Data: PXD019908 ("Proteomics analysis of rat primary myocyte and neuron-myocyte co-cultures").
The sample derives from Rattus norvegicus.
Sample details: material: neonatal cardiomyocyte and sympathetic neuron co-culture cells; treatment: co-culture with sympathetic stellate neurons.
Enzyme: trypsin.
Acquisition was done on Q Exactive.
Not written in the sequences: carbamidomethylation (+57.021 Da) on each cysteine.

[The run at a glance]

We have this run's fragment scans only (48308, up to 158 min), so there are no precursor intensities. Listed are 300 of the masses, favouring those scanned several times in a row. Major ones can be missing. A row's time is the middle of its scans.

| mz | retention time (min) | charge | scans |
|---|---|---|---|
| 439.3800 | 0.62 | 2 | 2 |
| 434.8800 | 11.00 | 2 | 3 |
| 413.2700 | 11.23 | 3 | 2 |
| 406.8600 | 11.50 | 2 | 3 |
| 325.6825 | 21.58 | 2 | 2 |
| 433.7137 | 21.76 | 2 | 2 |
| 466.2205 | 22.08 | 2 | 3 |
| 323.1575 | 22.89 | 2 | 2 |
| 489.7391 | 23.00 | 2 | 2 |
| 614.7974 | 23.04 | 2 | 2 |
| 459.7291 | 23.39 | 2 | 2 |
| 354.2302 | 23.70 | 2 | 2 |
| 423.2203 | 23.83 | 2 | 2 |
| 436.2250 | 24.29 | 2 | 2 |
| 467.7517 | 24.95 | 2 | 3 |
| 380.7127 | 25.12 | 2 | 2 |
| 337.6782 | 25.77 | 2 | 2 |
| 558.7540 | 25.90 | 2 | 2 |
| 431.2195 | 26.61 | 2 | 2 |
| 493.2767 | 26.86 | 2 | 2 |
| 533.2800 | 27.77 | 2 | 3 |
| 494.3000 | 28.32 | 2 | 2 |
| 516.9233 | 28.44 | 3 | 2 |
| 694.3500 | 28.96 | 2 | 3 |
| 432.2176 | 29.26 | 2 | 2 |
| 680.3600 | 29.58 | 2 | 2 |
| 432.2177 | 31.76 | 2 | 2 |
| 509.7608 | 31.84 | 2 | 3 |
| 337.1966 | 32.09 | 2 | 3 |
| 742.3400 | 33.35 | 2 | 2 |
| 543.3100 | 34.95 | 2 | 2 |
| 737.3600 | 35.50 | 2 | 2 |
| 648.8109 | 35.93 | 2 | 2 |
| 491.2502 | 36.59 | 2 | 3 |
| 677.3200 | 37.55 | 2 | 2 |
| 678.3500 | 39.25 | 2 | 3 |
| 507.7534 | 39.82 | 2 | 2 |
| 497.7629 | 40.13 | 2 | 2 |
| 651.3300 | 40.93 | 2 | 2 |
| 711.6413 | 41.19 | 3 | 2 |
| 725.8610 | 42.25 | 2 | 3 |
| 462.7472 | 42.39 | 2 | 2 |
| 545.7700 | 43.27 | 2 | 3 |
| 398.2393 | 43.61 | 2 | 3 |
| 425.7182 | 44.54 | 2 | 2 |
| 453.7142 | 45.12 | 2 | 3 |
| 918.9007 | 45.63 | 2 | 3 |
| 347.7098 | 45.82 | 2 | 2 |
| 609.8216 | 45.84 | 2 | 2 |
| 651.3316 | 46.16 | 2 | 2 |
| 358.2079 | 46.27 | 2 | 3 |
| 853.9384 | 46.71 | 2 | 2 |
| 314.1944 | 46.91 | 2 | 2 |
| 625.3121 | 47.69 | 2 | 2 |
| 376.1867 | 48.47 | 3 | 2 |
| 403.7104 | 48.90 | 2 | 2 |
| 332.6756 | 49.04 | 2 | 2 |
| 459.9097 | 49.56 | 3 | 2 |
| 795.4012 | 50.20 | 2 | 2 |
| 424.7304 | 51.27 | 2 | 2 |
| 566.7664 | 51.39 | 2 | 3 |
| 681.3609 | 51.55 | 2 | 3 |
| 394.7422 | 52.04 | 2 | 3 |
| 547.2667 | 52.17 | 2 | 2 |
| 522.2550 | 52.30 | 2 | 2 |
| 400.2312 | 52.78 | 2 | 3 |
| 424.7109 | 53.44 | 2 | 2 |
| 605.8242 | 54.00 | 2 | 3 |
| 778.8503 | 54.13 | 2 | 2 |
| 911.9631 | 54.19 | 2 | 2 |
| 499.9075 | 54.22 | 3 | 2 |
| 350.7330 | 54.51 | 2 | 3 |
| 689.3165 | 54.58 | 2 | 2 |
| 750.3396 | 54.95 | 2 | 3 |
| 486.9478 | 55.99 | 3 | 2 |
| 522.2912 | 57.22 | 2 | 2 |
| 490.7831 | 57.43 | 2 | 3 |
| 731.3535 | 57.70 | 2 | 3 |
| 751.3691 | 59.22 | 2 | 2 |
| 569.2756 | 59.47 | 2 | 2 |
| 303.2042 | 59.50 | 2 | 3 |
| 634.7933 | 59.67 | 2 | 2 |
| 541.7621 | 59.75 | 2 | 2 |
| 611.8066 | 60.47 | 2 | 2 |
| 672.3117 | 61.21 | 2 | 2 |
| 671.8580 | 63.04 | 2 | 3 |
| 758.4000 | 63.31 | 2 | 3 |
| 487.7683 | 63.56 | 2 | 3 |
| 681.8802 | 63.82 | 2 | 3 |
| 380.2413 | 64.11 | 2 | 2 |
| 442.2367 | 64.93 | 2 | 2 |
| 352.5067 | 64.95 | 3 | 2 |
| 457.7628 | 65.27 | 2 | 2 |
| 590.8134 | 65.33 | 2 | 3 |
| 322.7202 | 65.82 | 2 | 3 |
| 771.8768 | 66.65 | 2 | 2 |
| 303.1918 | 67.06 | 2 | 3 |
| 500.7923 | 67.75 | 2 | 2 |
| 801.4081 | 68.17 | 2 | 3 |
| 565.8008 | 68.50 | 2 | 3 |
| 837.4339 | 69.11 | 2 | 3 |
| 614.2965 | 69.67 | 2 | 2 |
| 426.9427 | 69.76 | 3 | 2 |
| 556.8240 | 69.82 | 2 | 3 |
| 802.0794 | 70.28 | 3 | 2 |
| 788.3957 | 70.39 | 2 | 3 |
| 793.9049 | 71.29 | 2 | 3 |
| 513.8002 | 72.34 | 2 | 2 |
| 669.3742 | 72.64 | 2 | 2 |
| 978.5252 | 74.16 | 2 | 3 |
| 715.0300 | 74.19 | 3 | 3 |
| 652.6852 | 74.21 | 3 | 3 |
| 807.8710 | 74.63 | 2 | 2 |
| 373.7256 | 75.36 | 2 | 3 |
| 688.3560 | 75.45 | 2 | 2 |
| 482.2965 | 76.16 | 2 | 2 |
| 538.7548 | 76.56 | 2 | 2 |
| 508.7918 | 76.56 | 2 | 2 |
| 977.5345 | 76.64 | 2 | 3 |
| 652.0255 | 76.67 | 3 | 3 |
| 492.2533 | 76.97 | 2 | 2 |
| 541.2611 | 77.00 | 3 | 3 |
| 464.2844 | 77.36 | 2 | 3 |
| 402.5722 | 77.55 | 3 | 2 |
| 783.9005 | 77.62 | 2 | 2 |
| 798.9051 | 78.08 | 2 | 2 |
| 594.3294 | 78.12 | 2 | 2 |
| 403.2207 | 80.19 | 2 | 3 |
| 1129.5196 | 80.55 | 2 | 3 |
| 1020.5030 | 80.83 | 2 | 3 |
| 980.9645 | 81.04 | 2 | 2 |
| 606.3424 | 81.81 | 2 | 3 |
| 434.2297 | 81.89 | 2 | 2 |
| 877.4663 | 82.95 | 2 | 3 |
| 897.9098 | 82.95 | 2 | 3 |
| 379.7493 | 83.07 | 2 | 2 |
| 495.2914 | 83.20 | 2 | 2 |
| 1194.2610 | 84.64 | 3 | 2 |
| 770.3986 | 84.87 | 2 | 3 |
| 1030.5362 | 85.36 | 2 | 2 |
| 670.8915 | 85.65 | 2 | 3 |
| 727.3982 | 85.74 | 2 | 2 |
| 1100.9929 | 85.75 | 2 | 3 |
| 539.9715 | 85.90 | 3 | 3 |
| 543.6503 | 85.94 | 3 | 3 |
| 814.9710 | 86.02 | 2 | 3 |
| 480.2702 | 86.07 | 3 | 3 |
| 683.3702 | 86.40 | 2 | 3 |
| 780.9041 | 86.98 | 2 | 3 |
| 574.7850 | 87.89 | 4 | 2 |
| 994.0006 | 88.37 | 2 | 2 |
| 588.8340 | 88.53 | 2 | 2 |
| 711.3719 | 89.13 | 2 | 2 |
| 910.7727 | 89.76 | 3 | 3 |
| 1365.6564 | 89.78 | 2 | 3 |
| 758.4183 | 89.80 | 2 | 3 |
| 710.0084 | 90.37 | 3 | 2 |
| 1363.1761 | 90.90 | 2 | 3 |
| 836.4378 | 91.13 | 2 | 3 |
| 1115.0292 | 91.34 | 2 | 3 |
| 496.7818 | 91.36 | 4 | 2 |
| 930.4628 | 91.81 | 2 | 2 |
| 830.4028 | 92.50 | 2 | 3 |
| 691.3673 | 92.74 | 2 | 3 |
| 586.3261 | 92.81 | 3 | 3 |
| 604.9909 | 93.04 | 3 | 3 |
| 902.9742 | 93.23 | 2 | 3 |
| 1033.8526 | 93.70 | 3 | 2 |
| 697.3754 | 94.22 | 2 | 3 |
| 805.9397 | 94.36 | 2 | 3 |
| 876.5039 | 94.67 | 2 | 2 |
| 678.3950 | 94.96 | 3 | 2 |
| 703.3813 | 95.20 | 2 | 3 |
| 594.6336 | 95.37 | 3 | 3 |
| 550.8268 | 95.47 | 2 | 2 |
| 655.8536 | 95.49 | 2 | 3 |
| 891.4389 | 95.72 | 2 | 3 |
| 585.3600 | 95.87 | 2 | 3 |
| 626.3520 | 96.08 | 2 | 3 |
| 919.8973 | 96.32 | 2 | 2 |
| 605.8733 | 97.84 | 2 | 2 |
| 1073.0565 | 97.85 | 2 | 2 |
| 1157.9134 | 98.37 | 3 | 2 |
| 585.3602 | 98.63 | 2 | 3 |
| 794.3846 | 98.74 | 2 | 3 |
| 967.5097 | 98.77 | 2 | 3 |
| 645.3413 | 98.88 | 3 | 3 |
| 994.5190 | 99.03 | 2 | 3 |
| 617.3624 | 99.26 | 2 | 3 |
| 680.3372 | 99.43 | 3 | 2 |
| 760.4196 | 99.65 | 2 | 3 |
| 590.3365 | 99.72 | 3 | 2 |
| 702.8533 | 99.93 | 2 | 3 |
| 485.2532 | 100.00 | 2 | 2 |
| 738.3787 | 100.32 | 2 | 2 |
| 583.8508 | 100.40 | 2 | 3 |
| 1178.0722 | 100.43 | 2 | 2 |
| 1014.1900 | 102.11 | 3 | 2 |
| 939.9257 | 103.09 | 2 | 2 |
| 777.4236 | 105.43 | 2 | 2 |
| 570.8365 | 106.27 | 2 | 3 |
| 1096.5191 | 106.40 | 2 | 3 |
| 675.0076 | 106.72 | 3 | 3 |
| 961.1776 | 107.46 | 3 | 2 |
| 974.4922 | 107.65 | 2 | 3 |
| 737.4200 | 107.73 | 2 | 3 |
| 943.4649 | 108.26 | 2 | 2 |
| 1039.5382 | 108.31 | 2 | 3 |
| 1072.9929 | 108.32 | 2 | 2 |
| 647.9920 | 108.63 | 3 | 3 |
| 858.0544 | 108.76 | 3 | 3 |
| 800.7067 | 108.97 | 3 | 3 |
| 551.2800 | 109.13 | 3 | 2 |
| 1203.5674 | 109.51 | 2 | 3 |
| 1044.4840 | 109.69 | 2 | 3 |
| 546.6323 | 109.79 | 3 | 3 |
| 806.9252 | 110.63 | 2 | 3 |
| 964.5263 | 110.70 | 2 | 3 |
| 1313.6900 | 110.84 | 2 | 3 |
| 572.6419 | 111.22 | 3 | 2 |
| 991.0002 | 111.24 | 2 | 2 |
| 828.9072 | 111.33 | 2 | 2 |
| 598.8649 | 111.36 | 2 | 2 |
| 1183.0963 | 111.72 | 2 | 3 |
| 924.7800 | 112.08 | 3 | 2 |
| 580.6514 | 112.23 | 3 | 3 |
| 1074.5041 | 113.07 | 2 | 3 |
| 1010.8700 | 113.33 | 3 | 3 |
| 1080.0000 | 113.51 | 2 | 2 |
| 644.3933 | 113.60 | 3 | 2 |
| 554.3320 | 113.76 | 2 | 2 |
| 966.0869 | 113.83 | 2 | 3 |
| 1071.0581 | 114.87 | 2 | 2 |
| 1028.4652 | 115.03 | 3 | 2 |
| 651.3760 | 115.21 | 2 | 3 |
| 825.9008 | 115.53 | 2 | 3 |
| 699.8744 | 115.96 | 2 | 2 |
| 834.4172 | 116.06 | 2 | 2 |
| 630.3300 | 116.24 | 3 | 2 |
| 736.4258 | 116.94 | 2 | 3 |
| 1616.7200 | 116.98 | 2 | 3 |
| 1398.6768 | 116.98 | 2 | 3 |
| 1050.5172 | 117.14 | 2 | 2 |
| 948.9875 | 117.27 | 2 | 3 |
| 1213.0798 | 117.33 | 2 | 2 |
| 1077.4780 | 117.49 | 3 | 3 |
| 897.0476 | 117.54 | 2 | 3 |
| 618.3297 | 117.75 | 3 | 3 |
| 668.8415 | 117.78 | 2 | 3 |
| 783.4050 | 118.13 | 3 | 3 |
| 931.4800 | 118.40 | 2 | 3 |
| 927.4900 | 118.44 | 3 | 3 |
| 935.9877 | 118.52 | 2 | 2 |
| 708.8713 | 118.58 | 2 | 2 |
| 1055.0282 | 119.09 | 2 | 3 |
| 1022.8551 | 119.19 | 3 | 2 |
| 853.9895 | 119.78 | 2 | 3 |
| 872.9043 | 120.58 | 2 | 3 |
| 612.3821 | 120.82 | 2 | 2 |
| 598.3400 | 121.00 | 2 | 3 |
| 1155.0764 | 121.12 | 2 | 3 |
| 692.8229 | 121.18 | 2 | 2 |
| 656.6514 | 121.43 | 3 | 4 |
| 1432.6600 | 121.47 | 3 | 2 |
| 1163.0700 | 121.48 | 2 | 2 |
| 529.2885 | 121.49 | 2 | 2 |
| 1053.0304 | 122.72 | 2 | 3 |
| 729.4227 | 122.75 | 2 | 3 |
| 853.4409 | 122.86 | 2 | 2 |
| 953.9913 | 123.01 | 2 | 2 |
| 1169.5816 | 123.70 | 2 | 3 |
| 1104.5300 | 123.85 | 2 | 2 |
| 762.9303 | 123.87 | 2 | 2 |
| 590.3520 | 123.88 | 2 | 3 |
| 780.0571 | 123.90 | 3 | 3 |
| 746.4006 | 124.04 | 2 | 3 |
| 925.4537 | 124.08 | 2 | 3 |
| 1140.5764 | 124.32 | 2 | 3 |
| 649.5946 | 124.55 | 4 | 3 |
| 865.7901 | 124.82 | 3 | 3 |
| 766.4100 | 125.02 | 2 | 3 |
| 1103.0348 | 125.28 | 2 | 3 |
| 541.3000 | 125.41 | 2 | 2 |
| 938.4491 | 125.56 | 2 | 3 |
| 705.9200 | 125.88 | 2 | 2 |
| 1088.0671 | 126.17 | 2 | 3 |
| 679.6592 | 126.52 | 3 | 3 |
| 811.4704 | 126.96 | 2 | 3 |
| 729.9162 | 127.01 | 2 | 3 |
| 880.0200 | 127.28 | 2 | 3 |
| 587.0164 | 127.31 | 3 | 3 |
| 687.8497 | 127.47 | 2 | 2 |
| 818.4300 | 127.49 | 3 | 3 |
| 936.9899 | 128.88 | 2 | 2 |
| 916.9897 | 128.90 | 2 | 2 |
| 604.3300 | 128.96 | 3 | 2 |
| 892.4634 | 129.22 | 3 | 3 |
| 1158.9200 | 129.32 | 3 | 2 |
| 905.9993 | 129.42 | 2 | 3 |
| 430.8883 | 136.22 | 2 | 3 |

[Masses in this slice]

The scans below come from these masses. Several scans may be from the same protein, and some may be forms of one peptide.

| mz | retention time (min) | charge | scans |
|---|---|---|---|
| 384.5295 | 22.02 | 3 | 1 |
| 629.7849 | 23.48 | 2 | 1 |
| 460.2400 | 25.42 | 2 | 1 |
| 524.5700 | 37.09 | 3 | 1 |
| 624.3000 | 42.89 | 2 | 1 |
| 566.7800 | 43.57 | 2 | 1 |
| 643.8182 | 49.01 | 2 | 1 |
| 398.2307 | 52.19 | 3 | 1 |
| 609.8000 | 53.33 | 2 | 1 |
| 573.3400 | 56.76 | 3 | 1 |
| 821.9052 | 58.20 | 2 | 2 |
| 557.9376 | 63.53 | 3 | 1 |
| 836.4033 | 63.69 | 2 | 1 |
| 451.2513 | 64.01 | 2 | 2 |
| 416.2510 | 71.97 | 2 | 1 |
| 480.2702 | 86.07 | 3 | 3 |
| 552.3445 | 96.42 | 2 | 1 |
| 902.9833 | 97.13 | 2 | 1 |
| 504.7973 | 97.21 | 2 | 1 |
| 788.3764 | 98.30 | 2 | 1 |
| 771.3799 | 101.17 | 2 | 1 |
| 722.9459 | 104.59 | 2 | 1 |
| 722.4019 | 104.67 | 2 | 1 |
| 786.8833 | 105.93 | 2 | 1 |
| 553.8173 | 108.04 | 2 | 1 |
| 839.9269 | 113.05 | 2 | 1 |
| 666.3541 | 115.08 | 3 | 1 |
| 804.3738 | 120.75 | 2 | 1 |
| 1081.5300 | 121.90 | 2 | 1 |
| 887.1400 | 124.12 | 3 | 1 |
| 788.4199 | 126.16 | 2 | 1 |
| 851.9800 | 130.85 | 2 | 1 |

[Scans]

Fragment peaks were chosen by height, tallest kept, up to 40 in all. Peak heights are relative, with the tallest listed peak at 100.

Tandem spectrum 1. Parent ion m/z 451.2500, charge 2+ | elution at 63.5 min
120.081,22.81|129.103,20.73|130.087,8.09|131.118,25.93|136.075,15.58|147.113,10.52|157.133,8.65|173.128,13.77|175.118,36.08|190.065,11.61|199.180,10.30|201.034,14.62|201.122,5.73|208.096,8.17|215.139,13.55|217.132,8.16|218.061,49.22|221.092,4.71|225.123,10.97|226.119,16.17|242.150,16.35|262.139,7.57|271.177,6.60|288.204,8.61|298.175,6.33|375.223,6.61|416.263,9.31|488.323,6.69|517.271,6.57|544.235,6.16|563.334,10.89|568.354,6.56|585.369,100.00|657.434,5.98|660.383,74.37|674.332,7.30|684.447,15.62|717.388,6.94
First choice: GCVPSLIR (almost certain)
Fragment assignments: 175.12 (y1), 288.20 (y2), 488.32 (y4), 585.37 (y5), 684.45 (y6), 218.06 (b2), 271.18 (y2-NH3), 568.35 (y5-NH3), 190.07 (a2), 298.18 (internal-PSL)

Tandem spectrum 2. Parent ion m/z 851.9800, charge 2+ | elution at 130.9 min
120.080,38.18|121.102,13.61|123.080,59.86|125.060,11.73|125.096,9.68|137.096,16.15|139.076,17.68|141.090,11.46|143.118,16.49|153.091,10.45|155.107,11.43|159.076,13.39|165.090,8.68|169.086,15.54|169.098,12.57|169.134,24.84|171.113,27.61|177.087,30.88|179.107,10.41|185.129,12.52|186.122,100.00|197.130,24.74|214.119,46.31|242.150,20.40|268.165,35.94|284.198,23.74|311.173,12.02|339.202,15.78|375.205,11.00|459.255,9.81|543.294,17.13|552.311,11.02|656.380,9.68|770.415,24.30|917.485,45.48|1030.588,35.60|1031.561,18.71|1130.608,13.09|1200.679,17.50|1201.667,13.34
First choice: NVPVAAGFLGGFLLGLAS (highly likely)
Fragment assignments: 177.09 (y2), 214.12 (b2), 311.17 (b3), 552.31 (b6), 1130.61 (b12), 159.08 (y2-H2O), 186.12 (a2), 242.15 (internal-VAA), 268.17 (internal-PVA), 284.20 (internal-LLG), 339.20 (internal-PVAA), 375.21 (internal-GFLG), 543.29 (internal-PVAAGF), 120.08 (immonium F)

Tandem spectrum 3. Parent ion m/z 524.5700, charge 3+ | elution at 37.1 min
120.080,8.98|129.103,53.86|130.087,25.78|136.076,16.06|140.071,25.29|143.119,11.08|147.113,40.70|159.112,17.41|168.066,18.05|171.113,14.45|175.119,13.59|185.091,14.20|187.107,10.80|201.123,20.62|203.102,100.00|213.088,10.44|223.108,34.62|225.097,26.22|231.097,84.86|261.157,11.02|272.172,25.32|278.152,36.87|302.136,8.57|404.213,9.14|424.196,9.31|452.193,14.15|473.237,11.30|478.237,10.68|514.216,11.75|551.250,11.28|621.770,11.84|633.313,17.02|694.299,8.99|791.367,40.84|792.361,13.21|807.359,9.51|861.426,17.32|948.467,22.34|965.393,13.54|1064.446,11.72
First choice: TEVAAGDHPTDAEMK (almost certain)
Fragment assignments: 147.11 (y1), 278.15 (y2), 478.24 (y4), 694.30 (y6), 791.37 (y7), 621.77 (y12++), 231.10 (b2), 129.10 (y1-H2O), 130.09 (y1-NH3), 213.09 (b2-H2O), 203.10 (a2), 143.12 (internal-VA-CO), 171.11 (internal-VA), 514.22 (internal-PTDAE)

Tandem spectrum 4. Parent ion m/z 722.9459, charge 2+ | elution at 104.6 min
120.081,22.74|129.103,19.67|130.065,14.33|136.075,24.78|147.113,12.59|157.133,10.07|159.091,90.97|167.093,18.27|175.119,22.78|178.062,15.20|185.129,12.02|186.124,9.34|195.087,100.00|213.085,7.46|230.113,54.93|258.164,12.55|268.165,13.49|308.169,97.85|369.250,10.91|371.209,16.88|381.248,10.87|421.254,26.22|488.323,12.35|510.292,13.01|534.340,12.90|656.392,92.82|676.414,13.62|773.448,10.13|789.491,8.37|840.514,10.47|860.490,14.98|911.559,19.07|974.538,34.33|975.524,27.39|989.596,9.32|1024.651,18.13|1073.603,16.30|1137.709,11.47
First choice: GHLLLAAIPGLLEK (almost certain)
Fragment assignments: 147.11 (y1), 656.39 (y6), 840.51 (y8), 911.56 (y9), 1024.65 (y10), 1137.71 (y11), 195.09 (b2), 308.17 (b3), 421.25 (b4), 534.34 (b5), 676.41 (b7), 789.49 (b8), 129.10 (y1-H2O), 167.09 (a2), 157.13 (internal-LA-CO), 185.13 (internal-LA), 268.17 (internal-IPG), 369.25 (internal-LLAA), 381.25 (internal-IPGL), 510.29 (internal-PGLLE)

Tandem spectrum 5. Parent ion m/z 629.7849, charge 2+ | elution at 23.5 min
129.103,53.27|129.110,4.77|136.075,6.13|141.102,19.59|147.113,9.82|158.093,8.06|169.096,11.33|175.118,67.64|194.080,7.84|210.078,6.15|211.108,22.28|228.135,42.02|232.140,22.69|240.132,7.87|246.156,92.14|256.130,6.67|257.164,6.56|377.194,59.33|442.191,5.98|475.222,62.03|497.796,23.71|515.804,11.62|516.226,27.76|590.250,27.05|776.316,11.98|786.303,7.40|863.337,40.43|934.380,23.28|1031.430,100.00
First choice: VQPASGEN[+0.9840]GGDAR (almost certain)
Fragment assignments: 175.12 (y1), 246.16 (y2), 475.22 (y5), 590.25 (y6), 776.32 (y8), 863.34 (y9), 934.38 (y10), 1031.43 (y11), 516.23 (y11++), 228.14 (b2), 158.09 (y1-NH3), 211.11 (b2-NH3), 141.10 (internal-PA-CO), 169.10 (internal-PA), 256.13 (internal-PAS), 442.19 (internal-PASGE)

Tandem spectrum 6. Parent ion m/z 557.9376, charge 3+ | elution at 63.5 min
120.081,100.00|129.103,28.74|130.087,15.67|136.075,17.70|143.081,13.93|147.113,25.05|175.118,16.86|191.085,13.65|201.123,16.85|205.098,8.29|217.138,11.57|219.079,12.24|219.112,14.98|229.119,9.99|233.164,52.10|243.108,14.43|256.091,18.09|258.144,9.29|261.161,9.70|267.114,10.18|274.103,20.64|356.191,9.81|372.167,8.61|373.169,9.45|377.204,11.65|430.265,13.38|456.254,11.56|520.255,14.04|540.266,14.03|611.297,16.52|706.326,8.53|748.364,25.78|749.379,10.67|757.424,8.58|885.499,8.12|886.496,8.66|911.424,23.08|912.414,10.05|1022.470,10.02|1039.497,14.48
First choice: IFGTDVQYHAYTEK (almost certain)
Fragment assignments: 147.11 (y1), 377.20 (y3), 540.27 (y4), 611.30 (y5), 748.36 (y6), 911.42 (y7), 1039.50 (y8), 520.26 (y8++), 706.33 (y12++), 261.16 (b2), 129.10 (y1-H2O), 130.09 (y1-NH3), 258.14 (y2-H2O), 1022.47 (y8-NH3), 233.16 (a2), 205.10 (internal-FG), 256.09 (internal-GTD-H2O), 274.10 (internal-GTD), 372.17 (internal-YHA), 373.17 (internal-GTDV), 120.08 (immonium F), 136.08 (immonium Y)

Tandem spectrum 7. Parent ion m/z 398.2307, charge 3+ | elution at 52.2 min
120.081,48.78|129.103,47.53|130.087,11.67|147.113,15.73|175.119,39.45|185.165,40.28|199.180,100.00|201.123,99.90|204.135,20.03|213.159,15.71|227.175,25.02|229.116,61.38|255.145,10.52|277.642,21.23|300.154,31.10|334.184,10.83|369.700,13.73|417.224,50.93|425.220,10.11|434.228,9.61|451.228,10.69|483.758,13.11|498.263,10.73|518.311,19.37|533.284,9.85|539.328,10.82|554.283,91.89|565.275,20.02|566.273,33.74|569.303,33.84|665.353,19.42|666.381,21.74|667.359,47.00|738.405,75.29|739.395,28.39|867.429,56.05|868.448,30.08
First choice: unidentified

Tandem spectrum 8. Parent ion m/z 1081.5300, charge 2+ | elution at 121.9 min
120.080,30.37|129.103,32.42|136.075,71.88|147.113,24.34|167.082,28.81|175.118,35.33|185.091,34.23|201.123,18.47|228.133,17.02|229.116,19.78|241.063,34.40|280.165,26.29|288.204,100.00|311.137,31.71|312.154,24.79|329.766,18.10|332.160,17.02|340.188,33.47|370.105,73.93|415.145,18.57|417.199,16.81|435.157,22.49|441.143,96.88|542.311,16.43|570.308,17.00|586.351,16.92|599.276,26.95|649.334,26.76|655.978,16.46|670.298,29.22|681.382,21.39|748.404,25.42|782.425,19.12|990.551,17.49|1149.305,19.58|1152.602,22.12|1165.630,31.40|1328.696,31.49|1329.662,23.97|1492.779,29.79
First choice: DDPSLAAYYQSLFSLSDLR as its M+1 isotope (more likely than not)
Fragment assignments: 175.12 (y1), 288.20 (y2), 1165.63 (y10), 1328.70 (y11), 415.15 (b4), 599.28 (b6), 670.30 (b7), 120.08 (immonium F), 136.08 (immonium Y)

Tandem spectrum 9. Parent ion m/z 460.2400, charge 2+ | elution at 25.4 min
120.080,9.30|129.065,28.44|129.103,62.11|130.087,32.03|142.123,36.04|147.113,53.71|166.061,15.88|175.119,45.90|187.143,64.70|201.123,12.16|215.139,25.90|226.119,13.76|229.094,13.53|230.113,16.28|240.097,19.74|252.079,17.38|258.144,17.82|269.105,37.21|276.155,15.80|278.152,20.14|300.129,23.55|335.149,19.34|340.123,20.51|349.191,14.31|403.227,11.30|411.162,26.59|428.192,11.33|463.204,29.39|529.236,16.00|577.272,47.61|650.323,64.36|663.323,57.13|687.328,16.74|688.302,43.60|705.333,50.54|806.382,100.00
First choice: ITQNNAMK (highly likely)
Fragment assignments: 147.11 (y1), 278.15 (y2), 349.19 (y3), 577.27 (y5), 705.33 (y6), 806.38 (y7), 215.14 (b2), 129.10 (y1-H2O), 130.09 (y1-NH3), 688.30 (y6-NH3), 187.14 (a2), 229.09 (internal-NN), 230.11 (internal-TQ), 300.13 (internal-NNA), 428.19 (internal-QNNA)

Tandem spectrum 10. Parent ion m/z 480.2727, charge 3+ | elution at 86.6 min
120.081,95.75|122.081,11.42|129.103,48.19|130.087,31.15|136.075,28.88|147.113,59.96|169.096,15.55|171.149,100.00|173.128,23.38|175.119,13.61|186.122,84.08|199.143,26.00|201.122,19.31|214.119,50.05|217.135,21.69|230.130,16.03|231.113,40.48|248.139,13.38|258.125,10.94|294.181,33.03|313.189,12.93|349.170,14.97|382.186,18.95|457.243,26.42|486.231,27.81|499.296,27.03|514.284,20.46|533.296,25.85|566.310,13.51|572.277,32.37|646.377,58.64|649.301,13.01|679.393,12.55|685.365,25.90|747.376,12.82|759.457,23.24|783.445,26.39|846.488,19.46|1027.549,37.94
First choice: VVNVPFHLALSDK (almost certain)
Fragment assignments: 147.11 (y1), 349.17 (y3), 533.30 (y5), 646.38 (y6), 783.45 (y7), 1027.55 (y9), 514.28 (y9++), 199.14 (b2), 313.19 (b3), 129.10 (y1-H2O), 130.09 (y1-NH3), 457.24 (y8-NH3++), 171.15 (a2), 173.13 (internal-LS-CO), 186.12 (internal-VN-CO), 201.12 (internal-LS), 214.12 (internal-VN), 382.19 (internal-PFH), 566.31 (internal-PFHLA), 679.39 (internal-PFHLAL), 120.08 (immonium F)

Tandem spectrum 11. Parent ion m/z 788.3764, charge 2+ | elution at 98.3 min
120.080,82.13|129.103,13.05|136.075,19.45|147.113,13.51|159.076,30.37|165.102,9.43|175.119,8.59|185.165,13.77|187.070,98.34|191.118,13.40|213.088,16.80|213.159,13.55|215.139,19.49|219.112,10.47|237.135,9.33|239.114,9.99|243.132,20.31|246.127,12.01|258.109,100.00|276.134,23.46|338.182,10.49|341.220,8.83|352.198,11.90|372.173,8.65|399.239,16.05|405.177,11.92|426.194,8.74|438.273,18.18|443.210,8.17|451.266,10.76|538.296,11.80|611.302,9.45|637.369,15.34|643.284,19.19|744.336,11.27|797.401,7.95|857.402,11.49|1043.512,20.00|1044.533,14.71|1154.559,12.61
First choice: DAAFQSVLTHVCLD (almost certain)
Fragment assignments: 643.28 (y5), 744.34 (y6), 857.40 (y7), 1043.51 (y9), 187.07 (b2), 258.11 (b3), 405.18 (b4), 1154.56 (y10-NH3), 159.08 (a2), 185.17 (internal-VL-CO), 191.12 (internal-AF-CO), 213.16 (internal-VL), 215.14 (internal-LT), 219.11 (internal-AF), 237.14 (internal-HV), 239.11 (internal-TH), 276.13 (internal-FQ), 338.18 (internal-THV), 352.20 (internal-LTH), 451.27 (internal-VLTH), 120.08 (immonium F)

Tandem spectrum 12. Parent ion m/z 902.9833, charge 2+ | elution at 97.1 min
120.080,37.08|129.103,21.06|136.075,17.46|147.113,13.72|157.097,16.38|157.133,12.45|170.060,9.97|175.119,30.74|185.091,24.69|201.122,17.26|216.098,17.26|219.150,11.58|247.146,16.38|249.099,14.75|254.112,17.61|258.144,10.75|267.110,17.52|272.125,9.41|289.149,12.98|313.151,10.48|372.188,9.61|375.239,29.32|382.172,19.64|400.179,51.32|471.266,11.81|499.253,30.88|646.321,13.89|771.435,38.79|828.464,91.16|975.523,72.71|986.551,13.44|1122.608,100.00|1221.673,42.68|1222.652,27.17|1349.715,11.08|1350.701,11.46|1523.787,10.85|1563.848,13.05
First choice: LAPSSQVFFGPALDTVR (almost certain)
Fragment assignments: 175.12 (y1), 375.24 (y3), 771.44 (y7), 828.46 (y8), 975.52 (y9), 1122.61 (y10), 1221.67 (y11), 1349.72 (y12), 1523.79 (y14), 157.13 (a2), 157.10 (internal-PS-CO), 185.09 (internal-PS), 201.12 (internal-TV), 216.10 (internal-SQ), 219.15 (internal-VF-CO), 247.15 (internal-VF), 254.11 (internal-PSS-H2O), 272.13 (internal-PSS), 499.25 (internal-PSSQV), 646.32 (internal-PSSQVF), 120.08 (immonium F)

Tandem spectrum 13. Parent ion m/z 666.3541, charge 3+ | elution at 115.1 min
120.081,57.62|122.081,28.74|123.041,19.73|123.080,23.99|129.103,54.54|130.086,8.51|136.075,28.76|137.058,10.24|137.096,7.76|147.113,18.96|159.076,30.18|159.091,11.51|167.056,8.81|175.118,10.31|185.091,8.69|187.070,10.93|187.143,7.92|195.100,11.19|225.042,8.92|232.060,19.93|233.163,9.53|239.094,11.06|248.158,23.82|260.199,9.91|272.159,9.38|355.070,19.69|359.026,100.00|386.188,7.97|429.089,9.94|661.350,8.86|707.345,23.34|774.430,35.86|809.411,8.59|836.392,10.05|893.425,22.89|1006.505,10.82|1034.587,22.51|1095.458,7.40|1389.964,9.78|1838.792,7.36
First choice: TGLPSTLLAHIWALCDTK (highly likely)
Fragment assignments: 147.11 (y1), 248.16 (y2), 707.35 (y6), 893.43 (y7), 1006.51 (y8), 159.08 (b2), 272.16 (b3), 129.10 (y1-H2O), 130.09 (y1-NH3), 159.09 (immonium W)

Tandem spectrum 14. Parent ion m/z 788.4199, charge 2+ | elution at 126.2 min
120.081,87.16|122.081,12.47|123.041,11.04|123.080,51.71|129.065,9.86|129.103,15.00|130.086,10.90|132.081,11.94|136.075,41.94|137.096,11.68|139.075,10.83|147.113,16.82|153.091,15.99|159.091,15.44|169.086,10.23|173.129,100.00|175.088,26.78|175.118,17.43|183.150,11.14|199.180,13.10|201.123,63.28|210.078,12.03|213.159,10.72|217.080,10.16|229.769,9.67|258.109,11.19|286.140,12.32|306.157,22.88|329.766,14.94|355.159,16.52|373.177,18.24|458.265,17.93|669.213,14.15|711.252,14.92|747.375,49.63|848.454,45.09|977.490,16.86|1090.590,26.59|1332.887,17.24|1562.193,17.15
First choice: SLDGLLETMIQEVK (highly likely)
Fragment assignments: 147.11 (y1), 848.45 (y7), 977.49 (y8), 1090.59 (y9), 201.12 (b2), 373.18 (b4), 129.10 (y1-H2O), 130.09 (y1-NH3), 355.16 (b4-H2O), 173.13 (a2), 286.14 (internal-LDG)

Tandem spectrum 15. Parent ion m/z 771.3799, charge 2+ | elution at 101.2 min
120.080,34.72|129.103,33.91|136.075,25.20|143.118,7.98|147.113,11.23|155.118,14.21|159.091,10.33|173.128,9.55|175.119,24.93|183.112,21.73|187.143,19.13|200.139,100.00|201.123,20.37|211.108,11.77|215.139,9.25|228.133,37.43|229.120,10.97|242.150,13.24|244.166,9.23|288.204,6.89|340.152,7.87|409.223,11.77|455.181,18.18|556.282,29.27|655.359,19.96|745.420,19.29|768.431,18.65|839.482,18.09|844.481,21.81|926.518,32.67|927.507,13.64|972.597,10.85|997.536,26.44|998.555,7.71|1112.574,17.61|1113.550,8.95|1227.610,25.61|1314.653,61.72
First choice: NLSDDASALVFFSR (almost certain)
Fragment assignments: 175.12 (y1), 409.22 (y3), 556.28 (y4), 655.36 (y5), 768.43 (y6), 839.48 (y7), 926.52 (y8), 997.54 (y9), 1112.57 (y10), 1227.61 (y11), 1314.65 (y12), 228.13 (b2), 211.11 (b2-NH3), 200.14 (a2), 173.13 (internal-LS-CO), 183.11 (internal-LS-H2O), 201.12 (internal-LS), 120.08 (immonium F)

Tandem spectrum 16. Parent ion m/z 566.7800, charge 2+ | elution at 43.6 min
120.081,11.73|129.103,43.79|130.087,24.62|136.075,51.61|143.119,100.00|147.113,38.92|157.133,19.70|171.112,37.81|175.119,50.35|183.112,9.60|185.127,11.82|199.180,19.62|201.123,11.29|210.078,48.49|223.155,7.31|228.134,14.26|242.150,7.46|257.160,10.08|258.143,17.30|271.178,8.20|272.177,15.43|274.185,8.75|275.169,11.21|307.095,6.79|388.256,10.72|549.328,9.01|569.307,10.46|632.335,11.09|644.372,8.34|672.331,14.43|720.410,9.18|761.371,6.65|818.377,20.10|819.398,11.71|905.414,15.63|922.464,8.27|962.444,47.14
First choice: GLGSGEDELQK (highly likely)
Fragment assignments: 147.11 (y1), 275.17 (y2), 388.26 (y3), 632.34 (y5), 761.37 (y6), 818.38 (y7), 905.41 (y8), 962.44 (y9), 171.11 (b2), 228.13 (b3), 129.10 (y1-H2O), 130.09 (y1-NH3), 257.16 (y2-H2O), 258.14 (y2-NH3), 143.12 (a2), 242.15 (internal-LQ)

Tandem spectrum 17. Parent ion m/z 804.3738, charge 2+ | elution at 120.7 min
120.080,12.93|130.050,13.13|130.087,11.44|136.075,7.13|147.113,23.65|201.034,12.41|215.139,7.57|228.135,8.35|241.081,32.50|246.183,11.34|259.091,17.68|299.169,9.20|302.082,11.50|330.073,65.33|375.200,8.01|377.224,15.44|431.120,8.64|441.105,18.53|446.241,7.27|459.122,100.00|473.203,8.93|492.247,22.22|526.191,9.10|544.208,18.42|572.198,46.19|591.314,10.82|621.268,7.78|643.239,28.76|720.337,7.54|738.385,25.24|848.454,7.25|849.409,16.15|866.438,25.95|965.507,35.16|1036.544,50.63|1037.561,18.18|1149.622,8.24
First choice: no reliable match

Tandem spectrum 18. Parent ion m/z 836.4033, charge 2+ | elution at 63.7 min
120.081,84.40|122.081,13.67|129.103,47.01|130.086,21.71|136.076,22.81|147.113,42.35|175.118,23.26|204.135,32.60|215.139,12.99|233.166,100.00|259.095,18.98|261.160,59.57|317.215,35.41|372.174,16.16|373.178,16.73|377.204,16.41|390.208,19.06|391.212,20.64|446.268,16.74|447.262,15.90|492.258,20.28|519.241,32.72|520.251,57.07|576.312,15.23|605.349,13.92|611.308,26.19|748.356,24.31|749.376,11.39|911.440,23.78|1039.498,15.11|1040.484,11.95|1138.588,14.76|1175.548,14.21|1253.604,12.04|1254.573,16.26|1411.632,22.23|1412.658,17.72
Same neutral mass as scan 6, at another charge and at about the same time. Recurring here: scan 6's b2, y1, y3, y5, y6, y7, y8 and y8++.
First choice: IFGTDVQYHAYTEK (almost certain)
Fragment assignments: 147.11 (y1), 377.20 (y3), 611.31 (y5), 748.36 (y6), 911.44 (y7), 1039.50 (y8), 520.25 (y8++), 1253.60 (y10), 1411.63 (y12), 261.16 (b2), 129.10 (y1-H2O), 130.09 (y1-NH3), 233.17 (a2), 120.08 (immonium F), 136.08 (immonium Y)

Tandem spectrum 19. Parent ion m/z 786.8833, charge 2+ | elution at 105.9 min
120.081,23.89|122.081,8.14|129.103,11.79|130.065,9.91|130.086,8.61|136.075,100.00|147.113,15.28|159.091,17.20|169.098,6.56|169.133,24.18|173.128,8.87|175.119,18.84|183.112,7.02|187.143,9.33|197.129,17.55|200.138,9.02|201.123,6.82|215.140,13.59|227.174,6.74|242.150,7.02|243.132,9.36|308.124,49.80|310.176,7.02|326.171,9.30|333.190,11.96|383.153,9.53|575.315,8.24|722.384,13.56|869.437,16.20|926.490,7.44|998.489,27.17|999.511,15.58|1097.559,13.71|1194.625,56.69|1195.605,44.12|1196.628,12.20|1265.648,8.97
First choice: SGYAPVEFFLEGTR (highly likely)
Fragment assignments: 175.12 (y1), 333.19 (y3), 575.32 (y5), 722.38 (y6), 869.44 (y7), 998.49 (y8), 1097.56 (y9), 1194.63 (y10), 1265.65 (y11), 308.12 (b3), 169.10 (internal-AP), 169.13 (internal-PV-CO), 197.13 (internal-PV), 215.14 (internal-LE-CO), 243.13 (internal-LE), 326.17 (internal-PVE), 120.08 (immonium F), 136.08 (immonium Y)

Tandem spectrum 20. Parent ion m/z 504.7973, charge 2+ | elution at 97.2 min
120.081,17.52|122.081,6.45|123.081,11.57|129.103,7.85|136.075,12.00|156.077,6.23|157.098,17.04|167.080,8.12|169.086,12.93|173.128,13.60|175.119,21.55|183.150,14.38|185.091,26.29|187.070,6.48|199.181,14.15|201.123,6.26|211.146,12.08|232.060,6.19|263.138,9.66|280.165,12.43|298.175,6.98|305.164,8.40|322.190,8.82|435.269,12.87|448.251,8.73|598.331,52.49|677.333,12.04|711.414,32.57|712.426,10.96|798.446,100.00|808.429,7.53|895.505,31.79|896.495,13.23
First choice: LPSIYLFR (almost certain)
Fragment assignments: 175.12 (y1), 322.19 (y2), 435.27 (y3), 598.33 (y4), 711.41 (y5), 798.45 (y6), 895.51 (y7), 448.25 (y7++), 211.15 (b2), 298.18 (b3), 305.16 (y2-NH3), 280.17 (b3-H2O), 183.15 (a2), 157.10 (internal-PS-CO), 167.08 (internal-PS-H2O), 173.13 (internal-SI-CO), 185.09 (internal-PS), 201.12 (internal-SI), 120.08 (immonium F), 136.08 (immonium Y)

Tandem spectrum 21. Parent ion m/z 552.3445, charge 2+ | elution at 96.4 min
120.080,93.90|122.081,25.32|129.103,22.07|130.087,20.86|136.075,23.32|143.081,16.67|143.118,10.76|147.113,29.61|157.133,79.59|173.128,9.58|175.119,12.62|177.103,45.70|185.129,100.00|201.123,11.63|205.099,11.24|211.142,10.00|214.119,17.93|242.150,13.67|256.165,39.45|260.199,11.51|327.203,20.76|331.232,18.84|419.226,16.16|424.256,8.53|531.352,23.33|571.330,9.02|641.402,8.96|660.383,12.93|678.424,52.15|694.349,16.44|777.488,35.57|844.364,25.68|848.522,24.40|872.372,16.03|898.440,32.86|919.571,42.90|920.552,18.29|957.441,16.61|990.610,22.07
First choice: LAAAVFSLAIK (almost certain)
Fragment assignments: 147.11 (y1), 260.20 (y2), 331.23 (y3), 531.35 (y5), 678.42 (y6), 777.49 (y7), 848.52 (y8), 919.57 (y9), 990.61 (y10), 185.13 (b2), 256.17 (b3), 327.20 (b4), 660.38 (b7), 129.10 (y1-H2O), 130.09 (y1-NH3), 157.13 (a2), 143.08 (internal-AA), 173.13 (internal-SL-CO), 201.12 (internal-SL), 214.12 (internal-AAA), 242.15 (internal-AAV), 120.08 (immonium F)

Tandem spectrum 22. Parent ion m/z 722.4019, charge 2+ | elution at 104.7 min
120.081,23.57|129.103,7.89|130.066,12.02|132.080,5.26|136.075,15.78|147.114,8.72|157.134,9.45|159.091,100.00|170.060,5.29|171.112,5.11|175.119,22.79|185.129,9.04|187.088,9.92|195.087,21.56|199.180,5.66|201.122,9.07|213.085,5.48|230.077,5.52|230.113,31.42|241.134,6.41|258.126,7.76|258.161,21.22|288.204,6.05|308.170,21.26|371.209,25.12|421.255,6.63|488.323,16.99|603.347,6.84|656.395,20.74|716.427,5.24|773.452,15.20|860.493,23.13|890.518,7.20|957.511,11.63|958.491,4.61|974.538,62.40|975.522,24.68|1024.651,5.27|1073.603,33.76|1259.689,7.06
First choice: LAWVNSGLDSILR (almost certain)
Fragment assignments: 175.12 (y1), 288.20 (y2), 488.32 (y4), 603.35 (y5), 716.43 (y6), 773.45 (y7), 860.49 (y8), 974.54 (y9), 1073.60 (y10), 1259.69 (y11), 185.13 (b2), 371.21 (b3), 957.51 (y9-NH3), 157.13 (a2), 171.11 (internal-GL), 201.12 (internal-SI), 258.13 (internal-AW), 159.09 (immonium W)

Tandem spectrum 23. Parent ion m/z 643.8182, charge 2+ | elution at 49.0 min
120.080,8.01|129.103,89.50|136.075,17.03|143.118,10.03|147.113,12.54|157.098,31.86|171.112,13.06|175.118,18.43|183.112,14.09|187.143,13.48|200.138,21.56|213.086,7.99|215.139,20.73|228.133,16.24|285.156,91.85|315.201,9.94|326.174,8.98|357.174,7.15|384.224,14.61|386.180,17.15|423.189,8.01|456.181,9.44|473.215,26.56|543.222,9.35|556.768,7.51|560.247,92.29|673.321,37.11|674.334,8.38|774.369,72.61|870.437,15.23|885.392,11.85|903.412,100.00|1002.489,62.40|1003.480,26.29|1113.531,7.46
First choice: GVQVETISSGD[-18.0106]GR (highly likely)
Fragment assignments: 175.12 (y1), 386.18 (y4), 473.22 (y5), 560.25 (y6), 673.32 (y7), 774.37 (y8), 903.41 (y9), 1002.49 (y10), 157.10 (b2), 285.16 (b3), 384.22 (b4), 456.18 (y5-NH3), 543.22 (y6-NH3), 885.39 (y9-H2O), 1113.53 (y11-NH3), 556.77 (y11-H2O++), 129.10 (a2), 187.14 (internal-TI-CO), 200.14 (internal-VQ-CO), 215.14 (internal-TI), 228.13 (internal-VQ), 357.17 (internal-QVE)

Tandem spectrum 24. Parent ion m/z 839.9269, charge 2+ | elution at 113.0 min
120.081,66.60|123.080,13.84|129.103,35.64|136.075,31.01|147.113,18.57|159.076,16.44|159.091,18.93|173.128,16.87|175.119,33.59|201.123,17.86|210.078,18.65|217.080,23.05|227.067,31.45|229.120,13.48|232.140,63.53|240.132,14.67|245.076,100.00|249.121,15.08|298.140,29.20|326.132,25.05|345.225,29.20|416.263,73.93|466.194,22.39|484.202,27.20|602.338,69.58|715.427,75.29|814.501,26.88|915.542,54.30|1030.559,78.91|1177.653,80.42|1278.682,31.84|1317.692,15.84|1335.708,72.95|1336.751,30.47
First choice: EDVGTFDTVLWAIGR (almost certain)
Fragment assignments: 175.12 (y1), 232.14 (y2), 345.23 (y3), 416.26 (y4), 602.34 (y5), 715.43 (y6), 814.50 (y7), 915.54 (y8), 1030.56 (y9), 1177.65 (y10), 1278.68 (y11), 1335.71 (y12), 245.08 (b2), 1317.69 (y12-H2O), 227.07 (b2-H2O), 326.13 (b3-H2O), 484.20 (b5-H2O), 217.08 (a2), 159.08 (internal-GT), 173.13 (internal-TV-CO), 201.12 (internal-TV), 249.12 (internal-TF), 120.08 (immonium F), 159.09 (immonium W)

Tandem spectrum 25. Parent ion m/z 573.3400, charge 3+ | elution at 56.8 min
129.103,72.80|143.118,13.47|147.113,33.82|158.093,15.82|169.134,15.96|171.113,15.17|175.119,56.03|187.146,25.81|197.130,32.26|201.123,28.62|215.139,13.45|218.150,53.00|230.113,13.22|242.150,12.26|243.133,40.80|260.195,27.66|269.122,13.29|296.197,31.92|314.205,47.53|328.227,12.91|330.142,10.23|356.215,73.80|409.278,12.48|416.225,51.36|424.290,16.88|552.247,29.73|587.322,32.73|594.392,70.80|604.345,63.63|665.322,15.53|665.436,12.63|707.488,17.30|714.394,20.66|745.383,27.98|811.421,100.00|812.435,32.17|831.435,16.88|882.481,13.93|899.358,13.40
First choice: no reliable match

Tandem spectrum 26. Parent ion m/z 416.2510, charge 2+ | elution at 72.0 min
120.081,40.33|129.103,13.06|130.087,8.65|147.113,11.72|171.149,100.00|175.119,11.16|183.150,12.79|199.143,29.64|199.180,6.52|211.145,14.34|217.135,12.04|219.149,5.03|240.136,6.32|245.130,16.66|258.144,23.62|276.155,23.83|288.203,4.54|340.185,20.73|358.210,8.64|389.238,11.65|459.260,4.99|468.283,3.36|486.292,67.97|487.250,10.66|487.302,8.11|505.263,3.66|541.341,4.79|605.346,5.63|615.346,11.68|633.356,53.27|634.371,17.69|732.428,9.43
First choice: VVFPLEK (almost certain)
Fragment assignments: 147.11 (y1), 276.16 (y2), 389.24 (y3), 486.29 (y4), 633.36 (y5), 732.43 (y6), 199.14 (b2), 129.10 (y1-H2O), 130.09 (y1-NH3), 258.14 (y2-H2O), 468.28 (y4-H2O), 615.35 (y5-H2O), 358.21 (y6-NH3++), 171.15 (a2), 183.15 (internal-PL-CO), 211.15 (internal-PL), 217.14 (internal-FP-CO), 245.13 (internal-FP), 340.19 (internal-PLE), 120.08 (immonium F)

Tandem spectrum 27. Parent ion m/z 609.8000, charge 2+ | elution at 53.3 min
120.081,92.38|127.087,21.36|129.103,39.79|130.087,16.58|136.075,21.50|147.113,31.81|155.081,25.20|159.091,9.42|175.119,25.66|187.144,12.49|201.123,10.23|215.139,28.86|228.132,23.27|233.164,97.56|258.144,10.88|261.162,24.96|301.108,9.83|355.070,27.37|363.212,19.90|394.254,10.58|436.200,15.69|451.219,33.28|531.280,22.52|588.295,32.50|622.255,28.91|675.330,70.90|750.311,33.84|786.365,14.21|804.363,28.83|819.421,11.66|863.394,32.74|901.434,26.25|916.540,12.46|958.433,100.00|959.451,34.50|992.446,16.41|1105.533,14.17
First choice: LFGPESGPSAEK (almost certain)
Fragment assignments: 147.11 (y1), 531.28 (y5), 588.30 (y6), 675.33 (y7), 804.36 (y8), 901.43 (y9), 451.22 (y9++), 958.43 (y10), 1105.53 (y11), 261.16 (b2), 129.10 (y1-H2O), 130.09 (y1-NH3), 258.14 (y2-H2O), 786.37 (y8-H2O), 233.16 (a2), 127.09 (internal-GP-CO), 155.08 (internal-GP), 120.08 (immonium F)

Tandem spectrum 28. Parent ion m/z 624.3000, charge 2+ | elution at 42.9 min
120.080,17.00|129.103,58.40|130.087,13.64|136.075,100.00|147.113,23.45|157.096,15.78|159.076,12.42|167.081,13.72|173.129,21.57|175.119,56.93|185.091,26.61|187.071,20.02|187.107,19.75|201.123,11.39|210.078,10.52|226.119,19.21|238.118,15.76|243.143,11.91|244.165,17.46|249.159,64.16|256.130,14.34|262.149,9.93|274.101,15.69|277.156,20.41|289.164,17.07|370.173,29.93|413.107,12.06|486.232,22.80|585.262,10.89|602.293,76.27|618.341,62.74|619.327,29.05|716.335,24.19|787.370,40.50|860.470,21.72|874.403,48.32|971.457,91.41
First choice: YLPSANPSENR (highly likely)
Fragment assignments: 175.12 (y1), 289.16 (y2), 602.29 (y5), 716.34 (y6), 787.37 (y7), 874.40 (y8), 971.46 (y9), 486.23 (y9++), 277.16 (b2), 585.26 (y5-NH3), 249.16 (a2), 157.10 (internal-PS-CO), 159.08 (internal-SA), 167.08 (internal-PS-H2O), 185.09 (internal-PS), 238.12 (internal-PSA-H2O), 256.13 (internal-PSA), 370.17 (internal-PSAN), 136.08 (immonium Y)

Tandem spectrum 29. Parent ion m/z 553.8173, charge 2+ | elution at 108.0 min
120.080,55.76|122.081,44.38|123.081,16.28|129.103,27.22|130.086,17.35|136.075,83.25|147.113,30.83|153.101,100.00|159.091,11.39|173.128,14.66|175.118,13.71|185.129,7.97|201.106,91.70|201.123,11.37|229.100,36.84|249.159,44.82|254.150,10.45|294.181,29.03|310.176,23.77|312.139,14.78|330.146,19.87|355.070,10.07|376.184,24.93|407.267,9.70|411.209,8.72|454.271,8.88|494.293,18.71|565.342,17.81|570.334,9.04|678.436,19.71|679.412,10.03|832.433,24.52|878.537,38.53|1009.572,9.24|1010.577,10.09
First choice: PMTVLASLFK (almost certain)
Fragment assignments: 147.11 (y1), 294.18 (y2), 407.27 (y3), 494.29 (y4), 565.34 (y5), 878.54 (y8), 1009.57 (y9), 229.10 (b2), 330.15 (b3), 129.10 (y1-H2O), 130.09 (y1-NH3), 312.14 (b3-H2O), 411.21 (b4-H2O), 201.11 (a2), 173.13 (internal-TV-CO), 185.13 (internal-LA), 201.12 (internal-TV), 120.08 (immonium F), 1010.58 (y9 isotope)

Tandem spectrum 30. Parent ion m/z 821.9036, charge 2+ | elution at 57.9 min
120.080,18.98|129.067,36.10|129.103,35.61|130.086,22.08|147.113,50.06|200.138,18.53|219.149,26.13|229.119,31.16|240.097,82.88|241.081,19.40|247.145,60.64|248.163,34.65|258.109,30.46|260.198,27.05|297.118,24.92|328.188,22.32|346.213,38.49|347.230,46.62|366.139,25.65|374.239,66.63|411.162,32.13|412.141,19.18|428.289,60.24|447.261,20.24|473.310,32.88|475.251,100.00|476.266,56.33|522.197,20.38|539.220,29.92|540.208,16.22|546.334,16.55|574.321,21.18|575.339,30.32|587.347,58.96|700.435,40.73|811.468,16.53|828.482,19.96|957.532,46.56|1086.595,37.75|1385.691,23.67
First choice: EQGNQEEQLNVNLK (almost certain)
Fragment assignments: 147.11 (y1), 260.20 (y2), 374.24 (y3), 473.31 (y4), 587.35 (y5), 700.44 (y6), 828.48 (y7), 957.53 (y8), 1086.60 (y9), 1385.69 (y12), 258.11 (b2), 129.10 (y1-H2O), 130.09 (y1-NH3), 811.47 (y7-NH3), 240.10 (b2-H2O), 241.08 (b2-NH3), 297.12 (b3-H2O), 411.16 (b4-H2O), 412.14 (b4-NH3), 539.22 (b5-H2O), 540.21 (b5-NH3)

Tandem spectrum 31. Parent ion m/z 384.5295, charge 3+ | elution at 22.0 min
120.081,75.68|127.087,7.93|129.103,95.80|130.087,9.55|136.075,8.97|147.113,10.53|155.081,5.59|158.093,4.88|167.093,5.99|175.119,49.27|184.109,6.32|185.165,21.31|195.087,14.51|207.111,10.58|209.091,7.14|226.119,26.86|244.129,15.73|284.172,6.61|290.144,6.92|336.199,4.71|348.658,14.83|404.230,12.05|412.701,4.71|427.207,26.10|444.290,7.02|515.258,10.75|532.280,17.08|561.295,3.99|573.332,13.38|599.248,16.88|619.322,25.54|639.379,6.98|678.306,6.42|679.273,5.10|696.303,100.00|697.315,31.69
First choice: IVDKPGDHDR (almost certain)
Fragment assignments: 175.12 (y1), 290.14 (y2), 427.21 (y3), 599.25 (y5), 696.30 (y6), 348.66 (y6++), 412.70 (y7++), 158.09 (y1-NH3), 679.27 (y6-NH3), 185.17 (a2)

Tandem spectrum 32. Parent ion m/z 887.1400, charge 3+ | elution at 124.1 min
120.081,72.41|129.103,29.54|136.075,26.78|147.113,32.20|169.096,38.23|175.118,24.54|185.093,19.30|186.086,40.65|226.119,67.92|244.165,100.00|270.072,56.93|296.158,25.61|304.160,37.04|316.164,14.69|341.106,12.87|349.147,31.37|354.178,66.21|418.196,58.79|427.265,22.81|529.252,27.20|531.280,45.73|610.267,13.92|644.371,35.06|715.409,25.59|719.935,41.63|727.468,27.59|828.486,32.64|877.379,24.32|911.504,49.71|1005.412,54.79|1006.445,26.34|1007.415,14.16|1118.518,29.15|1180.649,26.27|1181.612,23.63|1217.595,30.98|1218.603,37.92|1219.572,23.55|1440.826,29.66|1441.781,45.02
First choice: unassigned

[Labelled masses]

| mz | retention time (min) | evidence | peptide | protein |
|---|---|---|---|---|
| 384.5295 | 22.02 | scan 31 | IVDKPGDHDR | Trnt1 |
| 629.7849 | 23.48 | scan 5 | VQPASGEN[+0.9840]GGDAR | Osbp |
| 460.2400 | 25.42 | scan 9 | ITQNNAMK | a variant or close relative of Snrpb2 |
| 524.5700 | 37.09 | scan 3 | TEVAAGDHPTDAEMK | Fkbp4 |
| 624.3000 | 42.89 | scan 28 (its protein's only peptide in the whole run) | YLPSANPSENR | Rock1 (rests on one peptide) |
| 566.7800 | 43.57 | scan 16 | GLGSGEDELQK | Trim47 |
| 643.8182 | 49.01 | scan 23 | GVQVETISSGD[-18.0106]GR | Fkbp1a |
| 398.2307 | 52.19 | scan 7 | unassigned | - |
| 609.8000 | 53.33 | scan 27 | LFGPESGPSAEK | Fundc2 |
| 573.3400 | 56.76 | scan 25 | unassigned | - |
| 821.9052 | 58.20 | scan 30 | EQGNQEEQLNVNLK | Bcam |
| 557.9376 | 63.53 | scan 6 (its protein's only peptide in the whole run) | IFGTDVQYHAYTEK | Msmo1 (rests on one peptide) |
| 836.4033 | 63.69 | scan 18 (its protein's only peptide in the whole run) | IFGTDVQYHAYTEK | Msmo1 (rests on one peptide) |
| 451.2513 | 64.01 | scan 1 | GCVPSLIR | Txnrd2 |
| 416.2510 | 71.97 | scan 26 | VVFPLEK | Dkc1 |
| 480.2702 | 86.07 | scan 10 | VVNVPFHLALSDK | a variant or close relative of Rab3gap2 |
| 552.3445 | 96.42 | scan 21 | LAAAVFSLAIK | Atad1 |
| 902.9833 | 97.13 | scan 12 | LAPSSQVFFGPALDTVR | Esam |
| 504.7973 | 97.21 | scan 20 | LPSIYLFR | Ugt1a6 |
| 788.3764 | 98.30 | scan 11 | DAAFQSVLTHVCLD | Atad1 |
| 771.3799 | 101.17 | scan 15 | NLSDDASALVFFSR | Naga |
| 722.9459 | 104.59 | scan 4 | GHLLLAAIPGLLEK | Tapbp |
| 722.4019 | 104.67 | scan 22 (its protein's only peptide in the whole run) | LAWVNSGLDSILR | Il6st (rests on one peptide) |
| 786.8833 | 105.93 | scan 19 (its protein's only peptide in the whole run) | SGYAPVEFFLEGTR | Gnpat (rests on one peptide) |
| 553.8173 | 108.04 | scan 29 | PMTVLASLFK | Trnt1 |
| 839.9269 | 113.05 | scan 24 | EDVGTFDTVLWAIGR | Txnrd2 |
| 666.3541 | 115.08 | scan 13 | TGLPSTLLAHIWALCDTK | Eps15 |
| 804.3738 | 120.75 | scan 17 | unassigned | - |
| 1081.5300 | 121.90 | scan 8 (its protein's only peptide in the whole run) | DDPSLAAYYQSLFSLSDLR as its M+1 isotope (uncertain) | Riox2, if the peptide is right (rests on one peptide) |
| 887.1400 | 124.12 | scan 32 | unassigned | - |
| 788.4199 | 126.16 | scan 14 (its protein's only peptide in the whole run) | SLDGLLETMIQEVK | Cyp7b1 (rests on one peptide) |
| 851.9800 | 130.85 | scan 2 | NVPVAAGFLGGFLLGLAS | Fundc2 |

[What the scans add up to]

- Scans 1 and 24: 2 peptides of Thioredoxin reductase 2, mitochondrial (Txnrd2, Q9Z0J5). These scans cover residues 280-287 and 306-320 of its 526 residues.
- Scans 2 and 27: 2 peptides of FUN14 domain-containing protein 2 (Fundc2, D3ZAQ0). These scans cover residues 126-137 and 229-246 of its 246 residues.
- Scans 11 and 21: 2 peptides of Outer mitochondrial transmembrane helix translocase (Atad1, Q505J9). These scans cover residues 173-183 and 348-361 of its 361 residues.
- Scans 29 and 31: 2 peptides of CCA tRNA nucleotidyltransferase 1, mitochondrial (Trnt1, Q4VBH2). These scans cover residues 208-217 and 292-301 of its 434 residues.